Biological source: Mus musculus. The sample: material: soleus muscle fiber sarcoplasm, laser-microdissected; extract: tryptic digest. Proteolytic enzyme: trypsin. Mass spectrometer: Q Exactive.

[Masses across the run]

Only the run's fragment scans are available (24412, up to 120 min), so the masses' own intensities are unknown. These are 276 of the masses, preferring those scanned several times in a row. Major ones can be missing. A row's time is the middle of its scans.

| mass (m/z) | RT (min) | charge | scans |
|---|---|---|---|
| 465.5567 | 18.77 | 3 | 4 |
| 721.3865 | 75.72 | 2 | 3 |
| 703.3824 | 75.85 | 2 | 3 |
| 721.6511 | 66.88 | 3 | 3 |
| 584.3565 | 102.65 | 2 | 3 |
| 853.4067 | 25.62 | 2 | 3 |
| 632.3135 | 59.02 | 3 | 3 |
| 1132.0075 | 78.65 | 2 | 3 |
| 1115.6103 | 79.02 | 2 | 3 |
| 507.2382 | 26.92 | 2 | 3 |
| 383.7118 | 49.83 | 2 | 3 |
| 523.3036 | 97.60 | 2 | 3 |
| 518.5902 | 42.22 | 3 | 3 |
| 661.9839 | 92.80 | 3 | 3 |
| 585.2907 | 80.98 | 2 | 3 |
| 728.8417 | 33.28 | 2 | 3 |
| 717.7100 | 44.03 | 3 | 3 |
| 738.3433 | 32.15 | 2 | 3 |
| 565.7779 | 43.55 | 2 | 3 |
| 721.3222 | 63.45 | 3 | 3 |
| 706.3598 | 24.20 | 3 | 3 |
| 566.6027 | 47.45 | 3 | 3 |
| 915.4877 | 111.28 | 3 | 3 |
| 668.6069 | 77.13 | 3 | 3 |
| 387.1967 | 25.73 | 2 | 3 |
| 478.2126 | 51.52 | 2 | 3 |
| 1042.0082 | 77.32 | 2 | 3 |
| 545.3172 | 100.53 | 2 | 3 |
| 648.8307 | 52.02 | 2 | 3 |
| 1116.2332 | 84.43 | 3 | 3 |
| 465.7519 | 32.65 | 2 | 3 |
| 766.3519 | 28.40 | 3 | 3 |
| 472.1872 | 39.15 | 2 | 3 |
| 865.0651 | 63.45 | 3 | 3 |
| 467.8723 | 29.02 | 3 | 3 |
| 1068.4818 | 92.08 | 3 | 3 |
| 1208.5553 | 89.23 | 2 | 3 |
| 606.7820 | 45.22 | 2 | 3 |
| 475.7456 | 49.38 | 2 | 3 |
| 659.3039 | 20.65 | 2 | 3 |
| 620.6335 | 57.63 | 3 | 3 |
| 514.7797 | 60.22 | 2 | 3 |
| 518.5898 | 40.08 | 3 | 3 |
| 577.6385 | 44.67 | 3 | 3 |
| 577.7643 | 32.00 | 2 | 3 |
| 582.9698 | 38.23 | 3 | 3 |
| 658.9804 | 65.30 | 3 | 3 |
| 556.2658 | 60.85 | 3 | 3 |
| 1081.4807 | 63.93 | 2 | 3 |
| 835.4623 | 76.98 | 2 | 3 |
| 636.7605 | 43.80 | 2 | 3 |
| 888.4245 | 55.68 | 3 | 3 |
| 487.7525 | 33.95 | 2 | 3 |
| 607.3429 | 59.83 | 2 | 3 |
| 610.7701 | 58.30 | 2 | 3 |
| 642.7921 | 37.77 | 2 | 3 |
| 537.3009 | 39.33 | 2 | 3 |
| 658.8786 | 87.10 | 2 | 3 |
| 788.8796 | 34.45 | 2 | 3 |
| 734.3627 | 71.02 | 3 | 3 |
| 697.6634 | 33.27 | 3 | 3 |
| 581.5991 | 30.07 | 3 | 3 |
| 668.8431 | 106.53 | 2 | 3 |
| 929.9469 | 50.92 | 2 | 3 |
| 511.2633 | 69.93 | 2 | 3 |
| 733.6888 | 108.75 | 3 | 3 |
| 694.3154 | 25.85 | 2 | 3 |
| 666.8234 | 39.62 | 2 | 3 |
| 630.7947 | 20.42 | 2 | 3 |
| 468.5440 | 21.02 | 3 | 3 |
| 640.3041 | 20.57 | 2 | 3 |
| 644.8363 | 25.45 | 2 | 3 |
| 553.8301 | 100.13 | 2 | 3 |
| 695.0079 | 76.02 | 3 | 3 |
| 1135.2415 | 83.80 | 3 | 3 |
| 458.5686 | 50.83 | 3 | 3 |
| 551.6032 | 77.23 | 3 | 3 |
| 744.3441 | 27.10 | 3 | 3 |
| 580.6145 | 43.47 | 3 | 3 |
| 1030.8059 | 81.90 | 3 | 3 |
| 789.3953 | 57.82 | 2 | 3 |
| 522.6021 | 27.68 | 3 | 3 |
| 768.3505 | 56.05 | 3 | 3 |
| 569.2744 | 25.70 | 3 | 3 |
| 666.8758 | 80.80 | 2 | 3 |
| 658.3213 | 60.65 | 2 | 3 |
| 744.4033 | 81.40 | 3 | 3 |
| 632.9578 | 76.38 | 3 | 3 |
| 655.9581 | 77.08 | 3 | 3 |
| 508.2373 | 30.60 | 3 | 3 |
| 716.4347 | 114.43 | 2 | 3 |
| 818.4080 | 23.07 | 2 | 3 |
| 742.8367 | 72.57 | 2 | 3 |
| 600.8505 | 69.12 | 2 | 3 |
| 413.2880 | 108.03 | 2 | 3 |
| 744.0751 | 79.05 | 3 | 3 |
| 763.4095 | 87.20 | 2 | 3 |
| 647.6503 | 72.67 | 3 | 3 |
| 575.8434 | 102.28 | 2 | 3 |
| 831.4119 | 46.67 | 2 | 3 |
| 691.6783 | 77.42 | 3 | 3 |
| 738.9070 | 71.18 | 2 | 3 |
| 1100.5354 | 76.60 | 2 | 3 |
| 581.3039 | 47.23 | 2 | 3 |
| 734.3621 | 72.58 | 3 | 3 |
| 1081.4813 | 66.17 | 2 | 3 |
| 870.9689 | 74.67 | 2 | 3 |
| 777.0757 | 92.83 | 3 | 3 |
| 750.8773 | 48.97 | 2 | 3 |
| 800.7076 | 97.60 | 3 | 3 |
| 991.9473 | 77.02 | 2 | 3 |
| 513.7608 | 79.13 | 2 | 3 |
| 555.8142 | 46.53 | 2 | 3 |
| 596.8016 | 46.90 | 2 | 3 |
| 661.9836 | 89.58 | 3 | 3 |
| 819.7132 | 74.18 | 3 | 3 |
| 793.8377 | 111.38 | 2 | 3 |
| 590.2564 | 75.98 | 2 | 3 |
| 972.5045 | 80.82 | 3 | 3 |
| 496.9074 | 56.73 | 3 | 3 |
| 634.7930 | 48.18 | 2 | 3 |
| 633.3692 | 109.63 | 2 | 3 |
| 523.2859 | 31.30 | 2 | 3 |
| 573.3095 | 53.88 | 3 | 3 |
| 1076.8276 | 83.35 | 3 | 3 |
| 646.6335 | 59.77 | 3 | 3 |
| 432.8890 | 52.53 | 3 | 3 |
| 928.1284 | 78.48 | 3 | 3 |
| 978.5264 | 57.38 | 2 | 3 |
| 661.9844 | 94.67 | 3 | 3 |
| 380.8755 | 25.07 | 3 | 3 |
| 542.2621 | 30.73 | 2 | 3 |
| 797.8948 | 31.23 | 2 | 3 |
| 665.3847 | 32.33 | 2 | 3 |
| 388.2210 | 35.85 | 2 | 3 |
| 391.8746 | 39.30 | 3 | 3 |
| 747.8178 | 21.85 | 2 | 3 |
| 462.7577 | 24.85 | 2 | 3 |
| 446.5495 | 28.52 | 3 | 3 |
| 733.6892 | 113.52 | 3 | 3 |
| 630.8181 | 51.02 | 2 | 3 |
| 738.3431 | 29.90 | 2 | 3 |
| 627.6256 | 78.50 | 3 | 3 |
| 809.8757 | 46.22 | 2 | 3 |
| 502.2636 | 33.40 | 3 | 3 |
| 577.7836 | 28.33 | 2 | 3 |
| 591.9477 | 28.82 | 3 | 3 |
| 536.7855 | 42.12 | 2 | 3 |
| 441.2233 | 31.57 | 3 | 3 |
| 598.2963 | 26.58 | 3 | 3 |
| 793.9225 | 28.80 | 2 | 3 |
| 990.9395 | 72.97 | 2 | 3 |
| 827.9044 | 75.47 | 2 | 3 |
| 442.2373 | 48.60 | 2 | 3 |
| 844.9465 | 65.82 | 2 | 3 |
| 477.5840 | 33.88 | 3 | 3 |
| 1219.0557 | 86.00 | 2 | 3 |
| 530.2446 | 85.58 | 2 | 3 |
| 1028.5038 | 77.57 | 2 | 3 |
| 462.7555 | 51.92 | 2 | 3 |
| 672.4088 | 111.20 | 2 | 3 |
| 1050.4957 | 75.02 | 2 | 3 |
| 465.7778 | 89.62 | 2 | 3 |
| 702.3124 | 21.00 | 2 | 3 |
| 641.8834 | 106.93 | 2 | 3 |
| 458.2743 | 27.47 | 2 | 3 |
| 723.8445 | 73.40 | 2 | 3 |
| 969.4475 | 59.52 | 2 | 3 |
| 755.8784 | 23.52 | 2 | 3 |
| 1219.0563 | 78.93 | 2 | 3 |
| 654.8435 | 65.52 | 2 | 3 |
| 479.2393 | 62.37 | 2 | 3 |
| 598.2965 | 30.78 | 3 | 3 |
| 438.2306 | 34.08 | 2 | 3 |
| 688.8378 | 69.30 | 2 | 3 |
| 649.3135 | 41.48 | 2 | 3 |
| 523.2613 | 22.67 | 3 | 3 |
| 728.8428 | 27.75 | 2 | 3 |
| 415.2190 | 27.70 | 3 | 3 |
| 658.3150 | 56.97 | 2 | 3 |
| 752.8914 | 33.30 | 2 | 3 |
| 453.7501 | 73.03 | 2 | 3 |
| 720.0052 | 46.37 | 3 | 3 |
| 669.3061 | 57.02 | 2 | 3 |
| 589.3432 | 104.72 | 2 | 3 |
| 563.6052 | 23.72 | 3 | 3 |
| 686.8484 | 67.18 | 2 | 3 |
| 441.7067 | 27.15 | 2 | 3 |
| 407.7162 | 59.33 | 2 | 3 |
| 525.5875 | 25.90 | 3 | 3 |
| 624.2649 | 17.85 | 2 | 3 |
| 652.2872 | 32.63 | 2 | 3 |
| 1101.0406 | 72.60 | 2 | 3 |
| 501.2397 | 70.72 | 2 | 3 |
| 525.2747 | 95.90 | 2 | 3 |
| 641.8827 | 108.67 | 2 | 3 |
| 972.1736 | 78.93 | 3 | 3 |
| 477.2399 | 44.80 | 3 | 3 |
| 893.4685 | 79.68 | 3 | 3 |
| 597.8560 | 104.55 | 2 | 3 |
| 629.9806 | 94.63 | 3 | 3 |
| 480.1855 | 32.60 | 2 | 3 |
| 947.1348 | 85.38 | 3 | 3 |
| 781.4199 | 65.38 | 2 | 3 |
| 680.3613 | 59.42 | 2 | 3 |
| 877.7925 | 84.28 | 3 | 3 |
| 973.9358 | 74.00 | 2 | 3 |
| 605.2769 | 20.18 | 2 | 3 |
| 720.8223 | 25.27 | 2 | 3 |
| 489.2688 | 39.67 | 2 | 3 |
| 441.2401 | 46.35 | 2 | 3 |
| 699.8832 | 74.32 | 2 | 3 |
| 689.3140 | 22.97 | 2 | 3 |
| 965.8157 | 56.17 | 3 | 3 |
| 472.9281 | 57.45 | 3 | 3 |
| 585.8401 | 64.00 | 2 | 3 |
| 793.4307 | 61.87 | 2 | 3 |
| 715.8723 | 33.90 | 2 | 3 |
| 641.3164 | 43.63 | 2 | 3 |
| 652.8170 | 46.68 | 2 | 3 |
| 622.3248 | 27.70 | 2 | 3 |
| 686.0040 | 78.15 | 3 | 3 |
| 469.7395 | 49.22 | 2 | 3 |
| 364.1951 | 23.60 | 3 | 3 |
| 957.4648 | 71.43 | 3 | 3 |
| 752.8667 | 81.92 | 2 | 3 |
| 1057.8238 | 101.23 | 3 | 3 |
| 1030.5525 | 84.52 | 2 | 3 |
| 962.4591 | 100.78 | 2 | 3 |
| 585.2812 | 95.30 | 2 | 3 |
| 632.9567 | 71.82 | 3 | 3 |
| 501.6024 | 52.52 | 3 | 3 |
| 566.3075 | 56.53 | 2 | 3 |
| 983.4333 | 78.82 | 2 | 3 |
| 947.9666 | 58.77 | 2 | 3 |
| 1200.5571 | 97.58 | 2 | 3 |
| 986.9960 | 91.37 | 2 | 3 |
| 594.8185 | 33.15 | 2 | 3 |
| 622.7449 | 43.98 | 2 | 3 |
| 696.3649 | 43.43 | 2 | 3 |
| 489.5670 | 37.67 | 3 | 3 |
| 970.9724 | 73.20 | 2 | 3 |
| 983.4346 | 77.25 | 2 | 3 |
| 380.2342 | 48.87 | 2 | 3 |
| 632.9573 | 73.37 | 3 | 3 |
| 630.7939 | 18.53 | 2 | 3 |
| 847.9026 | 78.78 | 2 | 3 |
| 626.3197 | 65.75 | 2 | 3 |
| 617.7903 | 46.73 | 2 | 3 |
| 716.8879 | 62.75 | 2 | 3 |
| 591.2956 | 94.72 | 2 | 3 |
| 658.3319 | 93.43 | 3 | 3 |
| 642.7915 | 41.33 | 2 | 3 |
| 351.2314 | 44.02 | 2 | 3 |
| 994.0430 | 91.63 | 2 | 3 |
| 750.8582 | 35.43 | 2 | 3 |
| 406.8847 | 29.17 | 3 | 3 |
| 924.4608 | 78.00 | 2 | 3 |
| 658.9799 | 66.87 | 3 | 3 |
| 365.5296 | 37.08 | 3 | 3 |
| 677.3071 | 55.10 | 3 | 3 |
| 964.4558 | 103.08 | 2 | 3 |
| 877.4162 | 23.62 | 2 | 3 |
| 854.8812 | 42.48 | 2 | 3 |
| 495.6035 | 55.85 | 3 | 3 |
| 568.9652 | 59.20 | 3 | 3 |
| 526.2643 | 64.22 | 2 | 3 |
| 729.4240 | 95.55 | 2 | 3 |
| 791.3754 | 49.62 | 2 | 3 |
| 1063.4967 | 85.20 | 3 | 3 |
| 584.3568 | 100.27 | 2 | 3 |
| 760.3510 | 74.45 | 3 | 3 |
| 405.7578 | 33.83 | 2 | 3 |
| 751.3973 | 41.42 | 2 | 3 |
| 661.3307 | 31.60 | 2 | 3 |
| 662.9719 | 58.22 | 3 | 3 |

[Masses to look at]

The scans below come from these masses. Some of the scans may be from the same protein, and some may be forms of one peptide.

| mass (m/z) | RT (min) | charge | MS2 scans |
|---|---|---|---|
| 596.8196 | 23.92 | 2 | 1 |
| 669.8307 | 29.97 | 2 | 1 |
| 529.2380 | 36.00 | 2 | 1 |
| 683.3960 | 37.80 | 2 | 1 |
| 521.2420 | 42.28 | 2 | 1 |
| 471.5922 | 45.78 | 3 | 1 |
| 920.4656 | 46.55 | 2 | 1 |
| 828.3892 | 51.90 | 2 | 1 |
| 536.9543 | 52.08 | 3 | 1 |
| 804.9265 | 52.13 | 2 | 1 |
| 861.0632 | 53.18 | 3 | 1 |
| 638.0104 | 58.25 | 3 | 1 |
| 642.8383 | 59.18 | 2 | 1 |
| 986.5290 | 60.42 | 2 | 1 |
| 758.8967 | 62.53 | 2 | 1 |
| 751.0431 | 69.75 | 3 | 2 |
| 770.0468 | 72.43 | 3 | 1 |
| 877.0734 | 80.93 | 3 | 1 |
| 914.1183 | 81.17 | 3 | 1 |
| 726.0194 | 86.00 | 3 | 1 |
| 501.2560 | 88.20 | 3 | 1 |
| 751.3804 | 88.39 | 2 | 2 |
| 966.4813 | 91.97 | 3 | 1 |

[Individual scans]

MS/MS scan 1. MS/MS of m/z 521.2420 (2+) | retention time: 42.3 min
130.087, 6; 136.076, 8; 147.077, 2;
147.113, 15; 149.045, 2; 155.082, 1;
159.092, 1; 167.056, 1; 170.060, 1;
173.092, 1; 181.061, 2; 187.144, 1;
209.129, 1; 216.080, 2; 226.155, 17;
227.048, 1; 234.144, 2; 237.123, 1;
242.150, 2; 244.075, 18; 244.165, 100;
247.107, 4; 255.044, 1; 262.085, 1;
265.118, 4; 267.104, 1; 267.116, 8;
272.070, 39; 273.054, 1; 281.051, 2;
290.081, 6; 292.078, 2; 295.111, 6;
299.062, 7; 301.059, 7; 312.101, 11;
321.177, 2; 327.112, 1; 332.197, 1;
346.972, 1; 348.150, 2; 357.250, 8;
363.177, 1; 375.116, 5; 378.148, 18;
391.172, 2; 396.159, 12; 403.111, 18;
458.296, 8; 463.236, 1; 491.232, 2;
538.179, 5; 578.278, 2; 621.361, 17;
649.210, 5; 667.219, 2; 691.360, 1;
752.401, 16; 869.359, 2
Peaks accounted for:
* 147.113 = y1
* 244.165 = y2
* 357.250 = y3
* 458.296 = y4
* 621.361 = y5
* 752.401 = y6
* 290.081 = b2
* 130.087 = y1-17
* 226.155 = y2-18
* 272.070 = b2-18
* 403.111 = b3-18
* 667.219 = b5-18
* 262.085 = a2
* 237.123 = int YT-28
* 247.107 = int YT-18
* 265.118 = int YT
* 267.116 = int MY-28
* 292.078 = int C[Carbamidomethyl]M
* 295.111 = int MY
* 378.148 = int MYT-18
* 396.159 = int MYT
* 136.076 = immonium Y
Best candidate: EC[Carbamidomethyl]MYTIPK (confident, 99%)
Protein: Titin (Ttn, A2ASS6)

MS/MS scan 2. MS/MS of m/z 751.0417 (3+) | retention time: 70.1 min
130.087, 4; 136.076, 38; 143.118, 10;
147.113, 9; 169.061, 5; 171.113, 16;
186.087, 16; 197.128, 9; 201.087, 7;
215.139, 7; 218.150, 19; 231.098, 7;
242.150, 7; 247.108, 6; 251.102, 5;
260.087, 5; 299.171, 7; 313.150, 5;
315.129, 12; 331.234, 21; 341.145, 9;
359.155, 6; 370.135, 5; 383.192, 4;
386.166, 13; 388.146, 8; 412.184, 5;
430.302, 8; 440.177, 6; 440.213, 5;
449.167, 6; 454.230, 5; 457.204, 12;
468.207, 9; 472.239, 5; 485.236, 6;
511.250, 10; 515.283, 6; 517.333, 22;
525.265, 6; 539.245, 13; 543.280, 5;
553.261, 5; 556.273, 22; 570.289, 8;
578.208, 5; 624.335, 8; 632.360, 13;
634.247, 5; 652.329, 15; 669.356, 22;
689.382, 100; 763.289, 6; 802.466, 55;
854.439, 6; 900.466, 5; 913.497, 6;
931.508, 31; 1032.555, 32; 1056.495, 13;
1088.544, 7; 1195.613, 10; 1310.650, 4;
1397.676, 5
Peaks accounted for:
* 147.113 = y1
* 218.150 = y2
* 331.234 = y3
* 430.302 = y4
* 517.333 = y5
* 632.360 = y6
* 689.382 = y7
* 802.466 = y8
* 931.508 = y9
* 1032.555 = y10
* 1195.613 = y11
* 1310.650 = y12
* 1397.676 = y13
* 171.113 = b2
* 242.150 = b3
* 485.236 = b5
* 556.273 = b6
* 669.356 = b7
* 854.439 = b9
* 1056.495 = b11
* 130.087 = y1-17
* 913.497 = y9-18
* 468.207 = b5-17
* 539.245 = b6-17
* 652.329 = b7-17
* 143.118 = a2
* 186.087 = int NA
* 201.087 = int AE
* 231.098 = int TE
* 260.087 = int GDS
* 299.171 = int NAI
* 315.129 = int AEN
* 359.155 = int GDSV
* 386.166 = int AAEN
* 388.146 = int GQSD
* 136.076 = immonium Y
Best candidate: VAAENAIGQSDYTEIGDSVLAK (confident, 99%)
Protein: Titin (Ttn, A2ASS6)

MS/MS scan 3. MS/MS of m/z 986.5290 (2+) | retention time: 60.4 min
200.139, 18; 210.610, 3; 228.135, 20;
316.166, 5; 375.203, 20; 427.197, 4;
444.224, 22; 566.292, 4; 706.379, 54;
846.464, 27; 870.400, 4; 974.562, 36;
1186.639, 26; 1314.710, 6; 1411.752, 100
Peaks accounted for:
* 846.464 = y8
* 974.562 = y9
* 1186.639 = y11
* 1314.710 = y13
* 1411.752 = y14
* 706.379 = y14^2
* 228.135 = b2
* 375.203 = b3
* 444.224 = b4-18
* 200.139 = a2
* 566.292 = int PGAPDK
Best candidate: NLFSVPGAPDKPTVSSVTR (fairly confident, 90%)
Protein: Titin (Ttn, A2ASS6)

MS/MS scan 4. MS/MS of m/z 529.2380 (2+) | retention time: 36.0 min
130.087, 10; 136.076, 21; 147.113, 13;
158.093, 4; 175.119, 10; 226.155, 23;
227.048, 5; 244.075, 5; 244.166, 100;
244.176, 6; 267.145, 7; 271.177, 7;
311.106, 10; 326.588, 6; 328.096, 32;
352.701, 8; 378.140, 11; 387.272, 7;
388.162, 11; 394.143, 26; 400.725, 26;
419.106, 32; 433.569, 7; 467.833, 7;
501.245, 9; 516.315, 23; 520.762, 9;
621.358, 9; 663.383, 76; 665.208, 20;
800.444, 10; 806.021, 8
Compared with scan 1, the neutral mass is about 15.99 Da heavier. The peaks in common include that scan's y1, y2 and y5.
Peaks accounted for:
* 147.113 = y1
* 244.166 = y2
* 621.358 = y5
* 130.087 = y1-17
* 226.155 = y2-18
* 419.106 = b3-18
* 136.076 = immonium Y
Best candidate: EC[Carbamidomethyl]M[Oxidation]YTIPK (fairly confident, 90%)
Protein: Titin (Ttn, A2ASS6)
Probably mixed in: EEHFEVLR/2 at m/z 529.77, with y1 175.119, y3 387.272, y4 516.315, y5 663.383, y6 800.444

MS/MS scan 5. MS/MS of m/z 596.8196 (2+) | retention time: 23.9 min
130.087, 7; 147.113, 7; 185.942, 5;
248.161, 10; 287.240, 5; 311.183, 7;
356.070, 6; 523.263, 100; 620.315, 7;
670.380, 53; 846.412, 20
Peaks accounted for:
* 147.113 = y1
* 248.161 = y2
* 670.380 = y6
* 311.183 = b3
* 523.263 = b5
* 620.315 = b6
* 846.412 = b8
* 130.087 = y1-17
Best candidate: PGRPDPPEVTK (confident, 99%)
Protein: Titin (Ttn, A2ASS6)

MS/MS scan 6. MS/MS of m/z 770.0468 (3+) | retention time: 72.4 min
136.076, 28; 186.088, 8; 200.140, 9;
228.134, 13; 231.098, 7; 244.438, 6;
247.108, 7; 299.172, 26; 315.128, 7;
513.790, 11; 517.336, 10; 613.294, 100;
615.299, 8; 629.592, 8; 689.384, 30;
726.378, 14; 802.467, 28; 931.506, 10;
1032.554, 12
Peaks accounted for:
* 517.336 = y5
* 689.384 = y7
* 802.467 = y8
* 931.506 = y9
* 1032.554 = y10
* 228.134 = b2
* 299.172 = b3
* 613.294 = b6
* 726.378 = b7
* 200.140 = a2
* 186.088 = int NA
* 231.098 = int TE
* 315.128 = int AEN
* 136.076 = immonium Y
Best candidate: [Carbamidomethyl]-VAAENAIGQSDYTEIGDSVLAK (tentative, 40%)
Protein: Titin (Ttn, A2ASS6), if the peptide is right

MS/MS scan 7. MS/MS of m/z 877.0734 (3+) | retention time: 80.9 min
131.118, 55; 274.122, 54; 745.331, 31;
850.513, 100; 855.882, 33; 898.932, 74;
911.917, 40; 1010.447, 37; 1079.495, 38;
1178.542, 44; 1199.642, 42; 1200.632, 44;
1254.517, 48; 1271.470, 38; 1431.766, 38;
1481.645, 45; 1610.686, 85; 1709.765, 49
Peaks accounted for:
* 745.331 = y5
* 1010.447 = y7
* 1254.517 = y9
* 1481.645 = y11
* 1610.686 = y12
* 1709.765 = y13
* 911.917 = y14^2
* 1079.495 = y17^2
* 1178.542 = y19^2
* 274.122 = b2
Best candidate: LC[Carbamidomethyl]PTTSFLVENLDEHQMYEFR (fairly confident, 90%)
Protein: Titin (Ttn, A2ASS6)

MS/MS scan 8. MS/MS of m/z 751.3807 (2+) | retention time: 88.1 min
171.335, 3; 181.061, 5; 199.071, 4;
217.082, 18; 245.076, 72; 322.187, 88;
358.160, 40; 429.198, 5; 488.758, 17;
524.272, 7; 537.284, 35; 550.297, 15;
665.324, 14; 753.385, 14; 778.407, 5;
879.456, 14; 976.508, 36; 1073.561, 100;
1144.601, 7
Peaks accounted for:
* 322.187 = y2
* 550.297 = y4
* 665.324 = y5
* 778.407 = y6
* 879.456 = y7
* 976.508 = y8
* 488.758 = y8^2
* 1073.561 = y9
* 537.284 = y9^2
* 1144.601 = y10
* 245.076 = b2
* 358.160 = b3
* 429.198 = b4
* 217.082 = a2
* 524.272 = int PPTLD
Best candidate: DELAPPTLDLDFR (confident, 99%)
Protein: Titin (Ttn, A2ASS6)

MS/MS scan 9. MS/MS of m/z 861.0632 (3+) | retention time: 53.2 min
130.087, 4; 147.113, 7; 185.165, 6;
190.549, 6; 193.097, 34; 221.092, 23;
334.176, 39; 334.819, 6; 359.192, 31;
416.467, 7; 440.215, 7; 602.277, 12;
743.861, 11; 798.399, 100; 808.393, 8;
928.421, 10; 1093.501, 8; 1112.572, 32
Peaks accounted for:
* 147.113 = y1
* 359.192 = y3
* 602.277 = y5
* 798.399 = y7
* 1112.572 = y9
* 743.861 = y13^2
* 221.092 = b2
* 334.176 = b3
* 130.087 = y1-17
* 928.421 = y16-17^2
* 193.097 = a2
* 440.215 = int PVNE
Best candidate: GYIVEM[Oxidation]QEEGTTDWKPVNEPDK (fairly confident, 90%)
Protein: Titin (Ttn, A2ASS6)

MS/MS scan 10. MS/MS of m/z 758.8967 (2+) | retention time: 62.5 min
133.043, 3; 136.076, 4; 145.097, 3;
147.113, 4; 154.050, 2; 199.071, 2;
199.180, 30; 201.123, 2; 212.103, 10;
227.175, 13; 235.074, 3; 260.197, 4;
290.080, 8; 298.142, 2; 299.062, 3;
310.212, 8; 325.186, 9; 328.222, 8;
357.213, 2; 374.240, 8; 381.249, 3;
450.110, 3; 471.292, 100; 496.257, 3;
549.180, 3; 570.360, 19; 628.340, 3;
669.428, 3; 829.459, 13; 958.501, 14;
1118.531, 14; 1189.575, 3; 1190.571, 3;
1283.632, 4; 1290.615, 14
Peaks accounted for:
* 147.113 = y1
* 260.197 = y2
* 374.240 = y3
* 471.292 = y4
* 570.360 = y5
* 669.428 = y6
* 829.459 = y7
* 958.501 = y8
* 1118.531 = y9
* 1189.575 = y10
* 1290.615 = y11
* 227.175 = b2
* 328.222 = b3
* 357.213 = y3-17
* 310.212 = b3-18
* 381.249 = b4-18
* 199.180 = a2
* 212.103 = int PN
* 290.080 = int C[Carbamidomethyl]E
* 325.186 = int PNL
* 450.110 = int C[Carbamidomethyl]EC[Carbamidomethyl]
* 549.180 = int C[Carbamidomethyl]EC[Carbamidomethyl]V
* 133.043 = immonium C(cam)
* 1190.571 = y10 M+1
Best candidate: LLTAC[Carbamidomethyl]EC[Carbamidomethyl]VVPNLK (confident, 99%)
Protein: Titin (Ttn, A2ASS6)

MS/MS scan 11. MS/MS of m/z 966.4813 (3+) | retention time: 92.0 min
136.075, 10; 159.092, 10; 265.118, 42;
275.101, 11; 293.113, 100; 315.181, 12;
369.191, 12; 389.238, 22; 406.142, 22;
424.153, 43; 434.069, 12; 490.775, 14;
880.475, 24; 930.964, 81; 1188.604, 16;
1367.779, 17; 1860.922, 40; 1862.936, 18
Peaks accounted for:
* 389.238 = y3
* 880.475 = y7
* 1860.922 = y17
* 930.964 = y17^2
* 293.113 = b2
* 424.153 = b3
* 275.101 = b2-18
* 406.142 = b3-18
* 265.118 = a2
* 315.181 = int WK
* 136.075 = immonium Y
* 159.092 = immonium W
Best candidate: EYMVISWKPPLDDGGSEITNYIIEK (tentative, 60%)
Protein: Titin (Ttn, A2ASS6), if the peptide is right

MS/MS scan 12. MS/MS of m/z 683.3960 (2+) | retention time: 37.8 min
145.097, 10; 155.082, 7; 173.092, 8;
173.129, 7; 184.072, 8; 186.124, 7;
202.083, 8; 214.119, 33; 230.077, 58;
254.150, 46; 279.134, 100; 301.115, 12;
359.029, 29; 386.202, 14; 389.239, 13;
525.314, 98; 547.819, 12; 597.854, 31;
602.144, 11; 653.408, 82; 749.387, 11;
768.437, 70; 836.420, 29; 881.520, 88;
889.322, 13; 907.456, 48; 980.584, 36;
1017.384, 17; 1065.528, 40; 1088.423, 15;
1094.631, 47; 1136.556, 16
Peaks accounted for:
* 525.314 = y5
* 653.408 = y6
* 768.437 = y7
* 881.520 = y8
* 980.584 = y9
* 1094.631 = y10
* 547.819 = y10^2
* 173.092 = b2
* 386.202 = b4
* 155.082 = b2-18
* 254.150 = b3-18
* 145.097 = a2
* 186.124 = int VN-28
* 214.119 = int VN
Best candidate: ATVNVLDKPGPVR (confident, 99%)
Protein: Titin (Ttn, A2ASS6)

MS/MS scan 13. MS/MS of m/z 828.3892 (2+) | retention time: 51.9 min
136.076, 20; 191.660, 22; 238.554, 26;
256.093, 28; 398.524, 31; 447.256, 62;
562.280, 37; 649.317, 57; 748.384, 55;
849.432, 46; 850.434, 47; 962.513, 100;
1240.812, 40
Peaks accounted for:
* 447.256 = y5
* 562.280 = y6
* 649.317 = y7
* 748.384 = y8
* 849.432 = y9
* 962.513 = y10
* 256.093 = b3-18
* 136.076 = immonium Y
* 850.434 = y9 M+1
Best candidate: DTGEYQLTVSN[Deamidated]AAGTK (fairly confident, 90%)
Protein: Titin (Ttn, A2ASS6)

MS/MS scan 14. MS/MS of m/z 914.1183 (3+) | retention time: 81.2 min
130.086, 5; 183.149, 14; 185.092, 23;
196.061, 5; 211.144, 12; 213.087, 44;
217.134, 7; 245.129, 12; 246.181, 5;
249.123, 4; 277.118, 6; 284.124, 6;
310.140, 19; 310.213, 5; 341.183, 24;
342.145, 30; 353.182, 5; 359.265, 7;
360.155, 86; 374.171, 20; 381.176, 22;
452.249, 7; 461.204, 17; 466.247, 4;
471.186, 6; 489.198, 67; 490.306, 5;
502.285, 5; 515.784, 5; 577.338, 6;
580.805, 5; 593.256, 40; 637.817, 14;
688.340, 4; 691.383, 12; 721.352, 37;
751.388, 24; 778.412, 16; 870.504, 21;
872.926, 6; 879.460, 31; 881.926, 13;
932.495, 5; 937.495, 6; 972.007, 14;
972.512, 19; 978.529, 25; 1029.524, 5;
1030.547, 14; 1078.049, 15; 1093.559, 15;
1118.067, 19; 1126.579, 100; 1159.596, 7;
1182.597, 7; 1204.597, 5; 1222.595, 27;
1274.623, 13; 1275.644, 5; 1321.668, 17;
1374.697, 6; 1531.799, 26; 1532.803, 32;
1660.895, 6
Peaks accounted for:
* 246.181 = y2
* 359.265 = y3
* 490.306 = y4
* 577.338 = y5
* 691.383 = y6
* 778.412 = y7
* 879.460 = y8
* 978.529 = y9
* 1093.559 = y10
* 1222.595 = y11
* 1321.668 = y12
* 1531.799 = y14
* 972.007 = y18^2
* 1029.524 = y19^2
* 1078.049 = y20^2
* 1126.579 = y21^2
* 213.087 = b2
* 360.155 = b3
* 489.198 = b4
* 130.086 = y1-17
* 1204.597 = y11-18
* 1118.067 = y21-17^2
* 342.145 = b3-18
* 471.186 = b4-18
* 185.092 = a2
* 461.204 = a4
* 183.149 = int PI-28
* 211.144 = int PI
* 217.134 = int PF-28
* 245.129 = int PF
* 249.123 = int FE-28
* 277.118 = int FE
* 284.124 = int PDA
* 310.140 = int PPD
* 310.213 = int PIV
* 341.183 = int PDK
* 374.171 = int PFE
* 381.176 = int PPDA
* 593.256 = int PPDAPD
* 972.512 = y18^2 M+1
* 1532.803 = y14 M+1
Best candidate: DPFEPPDAPDKPIVEDVTSNSMLVK (confident, 99%)
Protein: Titin (Ttn, A2ASS6)

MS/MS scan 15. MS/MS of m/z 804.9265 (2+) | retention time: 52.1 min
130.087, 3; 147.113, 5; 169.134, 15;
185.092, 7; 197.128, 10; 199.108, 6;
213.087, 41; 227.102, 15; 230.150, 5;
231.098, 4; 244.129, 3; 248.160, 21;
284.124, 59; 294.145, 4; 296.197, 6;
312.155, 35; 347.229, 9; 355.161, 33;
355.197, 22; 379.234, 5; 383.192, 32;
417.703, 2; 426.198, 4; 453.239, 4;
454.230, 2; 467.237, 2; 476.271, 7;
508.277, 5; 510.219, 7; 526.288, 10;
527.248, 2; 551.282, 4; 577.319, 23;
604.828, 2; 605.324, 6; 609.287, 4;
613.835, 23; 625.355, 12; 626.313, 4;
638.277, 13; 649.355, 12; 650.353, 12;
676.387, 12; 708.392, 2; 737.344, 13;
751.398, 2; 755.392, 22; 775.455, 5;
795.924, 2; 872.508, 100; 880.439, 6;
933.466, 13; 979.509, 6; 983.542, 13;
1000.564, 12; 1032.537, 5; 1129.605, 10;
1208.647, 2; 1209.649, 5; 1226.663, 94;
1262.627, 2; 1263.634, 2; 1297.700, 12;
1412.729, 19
Peaks accounted for:
* 147.113 = y1
* 248.160 = y2
* 347.229 = y3
* 476.271 = y4
* 577.319 = y5
* 676.387 = y6
* 775.455 = y7
* 872.508 = y8
* 1000.564 = y9
* 1129.605 = y10
* 1226.663 = y11
* 613.835 = y11^2
* 1297.700 = y12
* 649.355 = y12^2
* 1412.729 = y13
* 755.392 = y14^2
* 197.128 = b2
* 312.155 = b3
* 383.192 = b4
* 609.287 = b6
* 737.344 = b7
* 933.466 = b9
* 1032.537 = b10
* 1262.627 = b12
* 130.087 = y1-17
* 230.150 = y2-18
* 983.542 = y9-17
* 1208.647 = y11-18
* 604.828 = y11-18^2
* 605.324 = y11-17^2
* 294.145 = b3-18
* 169.134 = a2
* 355.197 = a4
* 795.924 = precursor-18^2
* 185.092 = int PD-28
* 199.108 = int PE-28
* 213.087 = int PD
* 227.102 = int PE
* 231.098 = int TE
* 284.124 = int PDA
* 296.197 = int PVV
* 355.161 = int PEQ
* 426.198 = int APEQ
* 454.230 = int EQPV
* 510.219 = int PDAPE
* 526.288 = int PVVTE
* 551.282 = int PEQPV
* 625.355 = int PVVTEV
* 638.277 = int PDAPEQ
* 650.353 = int PEQPVV
* 1263.634 = b12 M+1
Best candidate: VPDAPEQPVVTEVTK (confident, 99%)
Protein: Titin (Ttn, A2ASS6)

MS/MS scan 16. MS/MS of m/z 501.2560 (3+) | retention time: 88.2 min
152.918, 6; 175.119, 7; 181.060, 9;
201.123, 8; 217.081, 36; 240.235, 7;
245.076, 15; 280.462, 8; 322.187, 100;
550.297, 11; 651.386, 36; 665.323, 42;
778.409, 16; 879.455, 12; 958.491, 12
The same neutral mass as scan 8, in a different charge state and at about the same time. Recurring here: scan 8's b2, y2, y4, y5, y6 and y7.
Peaks accounted for:
* 175.119 = y1
* 322.187 = y2
* 550.297 = y4
* 665.323 = y5
* 778.409 = y6
* 879.455 = y7
* 245.076 = b2
* 958.491 = y8-18
* 217.081 = a2
Best candidate: DELAPPTLDLDFR (confident, 99%)
Protein: Titin (Ttn, A2ASS6)

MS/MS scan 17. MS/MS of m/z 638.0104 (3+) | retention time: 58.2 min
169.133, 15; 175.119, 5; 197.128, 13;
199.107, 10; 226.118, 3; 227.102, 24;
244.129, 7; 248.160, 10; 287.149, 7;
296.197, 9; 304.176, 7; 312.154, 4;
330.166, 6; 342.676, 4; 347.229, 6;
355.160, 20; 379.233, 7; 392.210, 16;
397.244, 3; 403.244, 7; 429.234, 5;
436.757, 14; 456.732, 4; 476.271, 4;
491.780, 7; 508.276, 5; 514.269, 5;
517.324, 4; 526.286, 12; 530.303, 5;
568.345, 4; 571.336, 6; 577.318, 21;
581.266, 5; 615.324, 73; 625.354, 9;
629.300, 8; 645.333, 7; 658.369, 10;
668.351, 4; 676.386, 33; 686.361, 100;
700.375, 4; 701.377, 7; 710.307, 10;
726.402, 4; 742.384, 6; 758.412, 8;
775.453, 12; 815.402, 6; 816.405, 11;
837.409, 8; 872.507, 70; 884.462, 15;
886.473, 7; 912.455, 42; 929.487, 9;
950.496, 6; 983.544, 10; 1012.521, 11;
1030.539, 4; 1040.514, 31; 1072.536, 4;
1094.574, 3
Relative to scan 15, the neutral mass is about 303.17 Da heavier. The peaks in common include that scan's y2, y3, y4, y5, y6, y7 and y8. Moved by the same mass: that scan's b3 to 615.324 (b5 here), b4 to 686.361 (b6 here), b6 to 912.455 (b8 here), b7 to 1040.514 (b9 here).
Peaks accounted for:
* 248.160 = y2
* 347.229 = y3
* 476.271 = y4
* 577.318 = y5
* 676.386 = y6
* 775.453 = y7
* 872.507 = y8
* 436.757 = y8^2
* 304.176 = b2
* 403.244 = b3
* 615.324 = b5
* 686.361 = b6
* 392.210 = b7^2
* 912.455 = b8
* 456.732 = b8^2
* 1040.514 = b9
* 668.351 = b12^2
* 983.544 = y9-17
* 491.780 = y9-18^2
* 287.149 = b2-17
* 658.369 = a6
* 884.462 = a8
* 1012.521 = a9
* 169.133 = int VP-28
* 197.128 = int VP
* 199.107 = int PE-28
* 226.118 = int QP
* 227.102 = int PE
* 296.197 = int PVV
* 312.154 = int VPD
* 330.166 = int VTE
* 355.160 = int PEQ
* 397.244 = int PVVT
* 429.234 = int VVTE
* 526.286 = int PVVTE
* 625.354 = int PVVTEV
Best candidate: FRVPDAPEQPVVTEVTK (confident, 99%)
Protein: Titin (Ttn, A2ASS6)
Probably mixed in: AATTLDEPIWR/2 at m/z 636.83, with y1 175.119, b3 244.129, y4 571.336, y5 700.375, y6 815.402

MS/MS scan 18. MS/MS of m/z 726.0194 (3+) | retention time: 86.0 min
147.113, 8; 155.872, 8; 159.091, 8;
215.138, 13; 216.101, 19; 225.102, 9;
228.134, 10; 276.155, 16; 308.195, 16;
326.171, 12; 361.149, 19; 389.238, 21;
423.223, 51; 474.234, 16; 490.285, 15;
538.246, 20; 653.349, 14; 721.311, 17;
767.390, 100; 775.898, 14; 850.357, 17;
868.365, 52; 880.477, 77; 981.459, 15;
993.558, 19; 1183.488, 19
Peaks accounted for:
* 147.113 = y1
* 276.155 = y2
* 389.238 = y3
* 490.285 = y4
* 653.349 = y5
* 767.390 = y6
* 880.477 = y7
* 993.558 = y8
* 1183.488 = b11
* 215.138 = int TL
* 228.134 = int IN
* 308.195 = int PPL
* 326.171 = int PLD
* 423.223 = int PPLD
* 538.246 = int PPLDD
* 159.091 = immonium W
Best candidate: WEPPLDDGGSEIINYTLEK (fairly confident, 90%)
Protein: Titin (Ttn, A2ASS6)

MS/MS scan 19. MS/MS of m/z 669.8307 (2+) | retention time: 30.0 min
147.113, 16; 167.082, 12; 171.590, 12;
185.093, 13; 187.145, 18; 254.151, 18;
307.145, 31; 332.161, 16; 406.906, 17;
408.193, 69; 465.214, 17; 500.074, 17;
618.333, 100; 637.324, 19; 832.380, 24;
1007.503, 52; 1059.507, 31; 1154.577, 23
Peaks accounted for:
* 147.113 = y1
* 307.145 = y2
* 408.193 = y3
* 618.333 = y5
* 1007.503 = y8
* 1154.577 = y9
* 185.093 = b2
* 332.161 = b3
* 167.082 = b2-18
Best candidate: PSFC[Carbamidomethyl]TKPITC[Carbamidomethyl]K (confident, 99%)
Protein: Titin (Ttn, A2ASS6)

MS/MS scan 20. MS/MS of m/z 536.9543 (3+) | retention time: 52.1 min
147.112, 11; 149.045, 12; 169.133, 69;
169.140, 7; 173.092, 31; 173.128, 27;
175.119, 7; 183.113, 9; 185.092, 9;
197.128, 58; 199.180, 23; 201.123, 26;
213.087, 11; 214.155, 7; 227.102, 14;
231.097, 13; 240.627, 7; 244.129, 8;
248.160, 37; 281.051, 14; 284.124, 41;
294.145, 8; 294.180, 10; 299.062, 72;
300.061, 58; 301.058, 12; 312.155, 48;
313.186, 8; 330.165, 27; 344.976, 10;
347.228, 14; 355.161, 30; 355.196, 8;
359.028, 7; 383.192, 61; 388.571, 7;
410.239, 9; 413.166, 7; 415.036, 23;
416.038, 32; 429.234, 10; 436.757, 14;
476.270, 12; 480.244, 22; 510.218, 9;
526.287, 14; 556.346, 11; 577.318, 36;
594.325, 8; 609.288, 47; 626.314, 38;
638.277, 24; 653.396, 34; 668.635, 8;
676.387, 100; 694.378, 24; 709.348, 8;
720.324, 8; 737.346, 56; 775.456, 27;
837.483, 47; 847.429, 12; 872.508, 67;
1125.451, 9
Same neutral mass as scan 15, in a different charge state and at about the same time. Shared peaks include scan 15's y1, y2, y3, y4, y5, y6, y7 and y8.
Peaks accounted for:
* 147.112 = y1
* 248.160 = y2
* 347.228 = y3
* 476.270 = y4
* 577.318 = y5
* 676.387 = y6
* 775.456 = y7
* 872.508 = y8
* 436.757 = y8^2
* 197.128 = b2
* 312.155 = b3
* 383.192 = b4
* 480.244 = b5
* 609.288 = b6
* 737.346 = b7
* 294.145 = b3-18
* 720.324 = b7-17
* 169.133 = a2
* 355.196 = a4
* 709.348 = a7
* 173.128 = int VT-28
* 183.113 = int VT-18
* 185.092 = int PD-28
* 201.123 = int VT
* 213.087 = int PD
* 227.102 = int PE
* 231.097 = int TE
* 284.124 = int PDA
* 330.165 = int VTE
* 355.161 = int PEQ
* 429.234 = int VVTE
* 510.218 = int PDAPE
* 526.287 = int PVVTE
* 638.277 = int PDAPEQ
Best candidate: VPDAPEQPVVTEVTK (confident, 99%)
Protein: Titin (Ttn, A2ASS6)
Probably mixed in: AEDPVFLPSPPSKPK/3 at m/z 536.96, with b4 413.166, y5 556.346, y6 653.396, y8 837.483

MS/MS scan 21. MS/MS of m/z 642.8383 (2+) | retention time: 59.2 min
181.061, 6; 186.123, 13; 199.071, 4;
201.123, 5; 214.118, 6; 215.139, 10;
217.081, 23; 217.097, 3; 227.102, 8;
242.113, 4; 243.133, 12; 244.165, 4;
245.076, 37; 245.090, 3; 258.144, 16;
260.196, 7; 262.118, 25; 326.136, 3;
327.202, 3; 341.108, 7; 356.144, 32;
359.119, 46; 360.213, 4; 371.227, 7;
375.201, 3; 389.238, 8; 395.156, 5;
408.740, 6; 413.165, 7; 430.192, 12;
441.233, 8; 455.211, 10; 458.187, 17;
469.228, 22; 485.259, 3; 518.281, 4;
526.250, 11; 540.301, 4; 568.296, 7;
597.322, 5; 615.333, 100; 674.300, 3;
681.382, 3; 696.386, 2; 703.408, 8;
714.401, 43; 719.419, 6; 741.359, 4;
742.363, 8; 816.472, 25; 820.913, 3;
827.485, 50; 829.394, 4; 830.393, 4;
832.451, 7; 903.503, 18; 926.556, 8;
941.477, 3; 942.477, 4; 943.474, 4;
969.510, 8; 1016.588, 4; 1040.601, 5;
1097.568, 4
Peaks accounted for:
* 260.196 = y2
* 389.238 = y3
* 518.281 = y4
* 615.333 = y5
* 714.401 = y6
* 827.485 = y7
* 926.556 = y8
* 1040.601 = y9
* 245.076 = b2
* 359.119 = b3
* 458.187 = b4
* 371.227 = y3-18
* 597.322 = y5-18
* 696.386 = y6-18
* 341.108 = b3-18
* 217.081 = a2
* 430.192 = a4
* 186.123 = int NV-28
* 214.118 = int NV
* 215.139 = int EI-28
* 227.102 = int PE
* 243.133 = int EI
* 327.202 = int NVI
* 356.144 = int PEE
* 455.211 = int VPEE
* 469.228 = int PEEI
Best candidate: DENVIVPEEIK (confident, 99%)
Protein: Titin (Ttn, A2ASS6)

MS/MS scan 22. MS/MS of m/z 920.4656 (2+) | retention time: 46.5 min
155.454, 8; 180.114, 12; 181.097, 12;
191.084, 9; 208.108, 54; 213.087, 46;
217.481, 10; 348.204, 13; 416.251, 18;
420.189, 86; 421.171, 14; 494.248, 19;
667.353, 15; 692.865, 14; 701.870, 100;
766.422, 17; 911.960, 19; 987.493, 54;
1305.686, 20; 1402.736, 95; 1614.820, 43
Peaks accounted for:
* 416.251 = y4
* 667.353 = y6
* 766.422 = y7
* 1305.686 = y12
* 1402.736 = y13
* 701.870 = y13^2
* 1614.820 = y15
* 692.865 = y13-18^2
* 208.108 = b2-18
* 420.189 = b4-18
* 421.171 = b4-17
* 911.960 = precursor-17^2
* 213.087 = int PD
Best candidate: QPPDPPVDVEVHNPTAK (fairly confident, 90%)
Protein: Titin (Ttn, A2ASS6)

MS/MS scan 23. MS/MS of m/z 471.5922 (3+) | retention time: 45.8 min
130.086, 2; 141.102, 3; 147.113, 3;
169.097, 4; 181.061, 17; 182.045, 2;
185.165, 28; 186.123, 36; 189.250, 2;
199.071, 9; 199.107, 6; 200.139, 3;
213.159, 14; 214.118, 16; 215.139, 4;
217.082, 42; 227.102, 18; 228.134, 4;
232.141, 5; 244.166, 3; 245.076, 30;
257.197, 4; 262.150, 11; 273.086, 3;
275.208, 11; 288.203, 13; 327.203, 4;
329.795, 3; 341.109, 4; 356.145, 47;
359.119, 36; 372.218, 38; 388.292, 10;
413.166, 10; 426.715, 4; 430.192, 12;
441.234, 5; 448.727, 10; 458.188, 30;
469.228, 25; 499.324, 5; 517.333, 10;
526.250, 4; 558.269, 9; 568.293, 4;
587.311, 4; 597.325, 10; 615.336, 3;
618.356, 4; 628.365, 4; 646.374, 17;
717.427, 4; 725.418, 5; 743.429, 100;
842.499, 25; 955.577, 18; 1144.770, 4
Relative to scan 21, this peptide measures about 128.09 Da heavier. Recurring here: that scan's b2, b3 and b4. Shifted by that mass: that scan's y2 to 388.292 (y3 here), y3 to 517.333 (y4 here), y4 to 646.374 (y5 here), y5 to 743.429 (y6 here), y6 to 842.499 (y7 here).
Peaks accounted for:
* 147.113 = y1
* 275.208 = y2
* 388.292 = y3
* 517.333 = y4
* 646.374 = y5
* 743.429 = y6
* 372.218 = y6^2
* 842.499 = y7
* 955.577 = y8
* 245.076 = b2
* 359.119 = b3
* 458.188 = b4
* 130.086 = y1-17
* 257.197 = y2-18
* 499.324 = y4-18
* 628.365 = y5-18
* 725.418 = y6-18
* 341.109 = b3-18
* 217.082 = a2
* 430.192 = a4
* 185.165 = int VI-28
* 186.123 = int NV-28
* 199.107 = int PE-28
* 213.159 = int VI
* 214.118 = int NV
* 227.102 = int PE
* 327.203 = int NVI
* 356.145 = int PEE
* 469.228 = int PEEI
* 597.325 = int PEEIK
Best candidate: DENVIVPEEIKK (confident, 99%)
Protein: Titin (Ttn, A2ASS6)

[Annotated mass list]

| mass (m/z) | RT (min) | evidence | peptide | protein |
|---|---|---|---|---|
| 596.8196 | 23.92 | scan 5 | PGRPDPPEVTK | Ttn |
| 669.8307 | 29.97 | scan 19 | PSFC[Carbamidomethyl]TKPITC[Carbamidomethyl]K | Ttn |
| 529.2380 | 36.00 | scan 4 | EC[Carbamidomethyl]M[Oxidation]YTIPK | Ttn |
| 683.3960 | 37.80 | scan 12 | ATVNVLDKPGPVR | Ttn |
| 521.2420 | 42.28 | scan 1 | EC[Carbamidomethyl]MYTIPK | Ttn |
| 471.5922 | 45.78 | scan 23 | DENVIVPEEIKK | Ttn |
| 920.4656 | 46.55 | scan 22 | QPPDPPVDVEVHNPTAK | Ttn |
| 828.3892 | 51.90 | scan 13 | DTGEYQLTVSN[Deamidated]AAGTK | Ttn |
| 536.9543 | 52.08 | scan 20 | VPDAPEQPVVTEVTK | Ttn |
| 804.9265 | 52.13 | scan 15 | VPDAPEQPVVTEVTK | Ttn |
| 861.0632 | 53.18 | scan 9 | GYIVEM[Oxidation]QEEGTTDWKPVNEPDK | Ttn |
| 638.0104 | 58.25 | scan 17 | FRVPDAPEQPVVTEVTK | Ttn |
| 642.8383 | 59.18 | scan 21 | DENVIVPEEIK | Ttn |
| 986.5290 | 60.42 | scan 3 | NLFSVPGAPDKPTVSSVTR | Ttn |
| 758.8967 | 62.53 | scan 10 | LLTAC[Carbamidomethyl]EC[Carbamidomethyl]VVPNLK | Ttn |
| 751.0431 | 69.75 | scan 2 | VAAENAIGQSDYTEIGDSVLAK | Ttn |
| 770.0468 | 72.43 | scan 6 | [Carbamidomethyl]-VAAENAIGQSDYTEIGDSVLAK (only a guess) | Ttn, if the peptide is right |
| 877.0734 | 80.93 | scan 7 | LC[Carbamidomethyl]PTTSFLVENLDEHQMYEFR | Ttn |
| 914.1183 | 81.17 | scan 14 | DPFEPPDAPDKPIVEDVTSNSMLVK | Ttn |
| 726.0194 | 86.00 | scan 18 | WEPPLDDGGSEIINYTLEK | Ttn |
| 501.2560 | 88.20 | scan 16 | DELAPPTLDLDFR | Ttn |
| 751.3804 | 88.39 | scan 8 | DELAPPTLDLDFR | Ttn |
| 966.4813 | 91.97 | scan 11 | EYMVISWKPPLDDGGSEITNYIIEK (uncertain) | Ttn, if the peptide is right |

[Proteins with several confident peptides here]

- Scans 1, 2, 3, 4, 5, 7, 8, 9, 10, 12, 13, 14, 15, 16, 17, 18, 19, 20, 21, 22 and 23: 18 peptides of Titin (Ttn, A2ASS6). These scans cover residues 15946-15967, 16367-16383, 16505-16516, 16611-16629, 16687-16711, 17137-17157, 17527-17561, 18062-18069, 18101-18119, 18591-18614, 18798-18814, 19366-19381, 20078-20090 and 20185-20195 of its 35213 residues. Scans 6 and 11 may belong here too.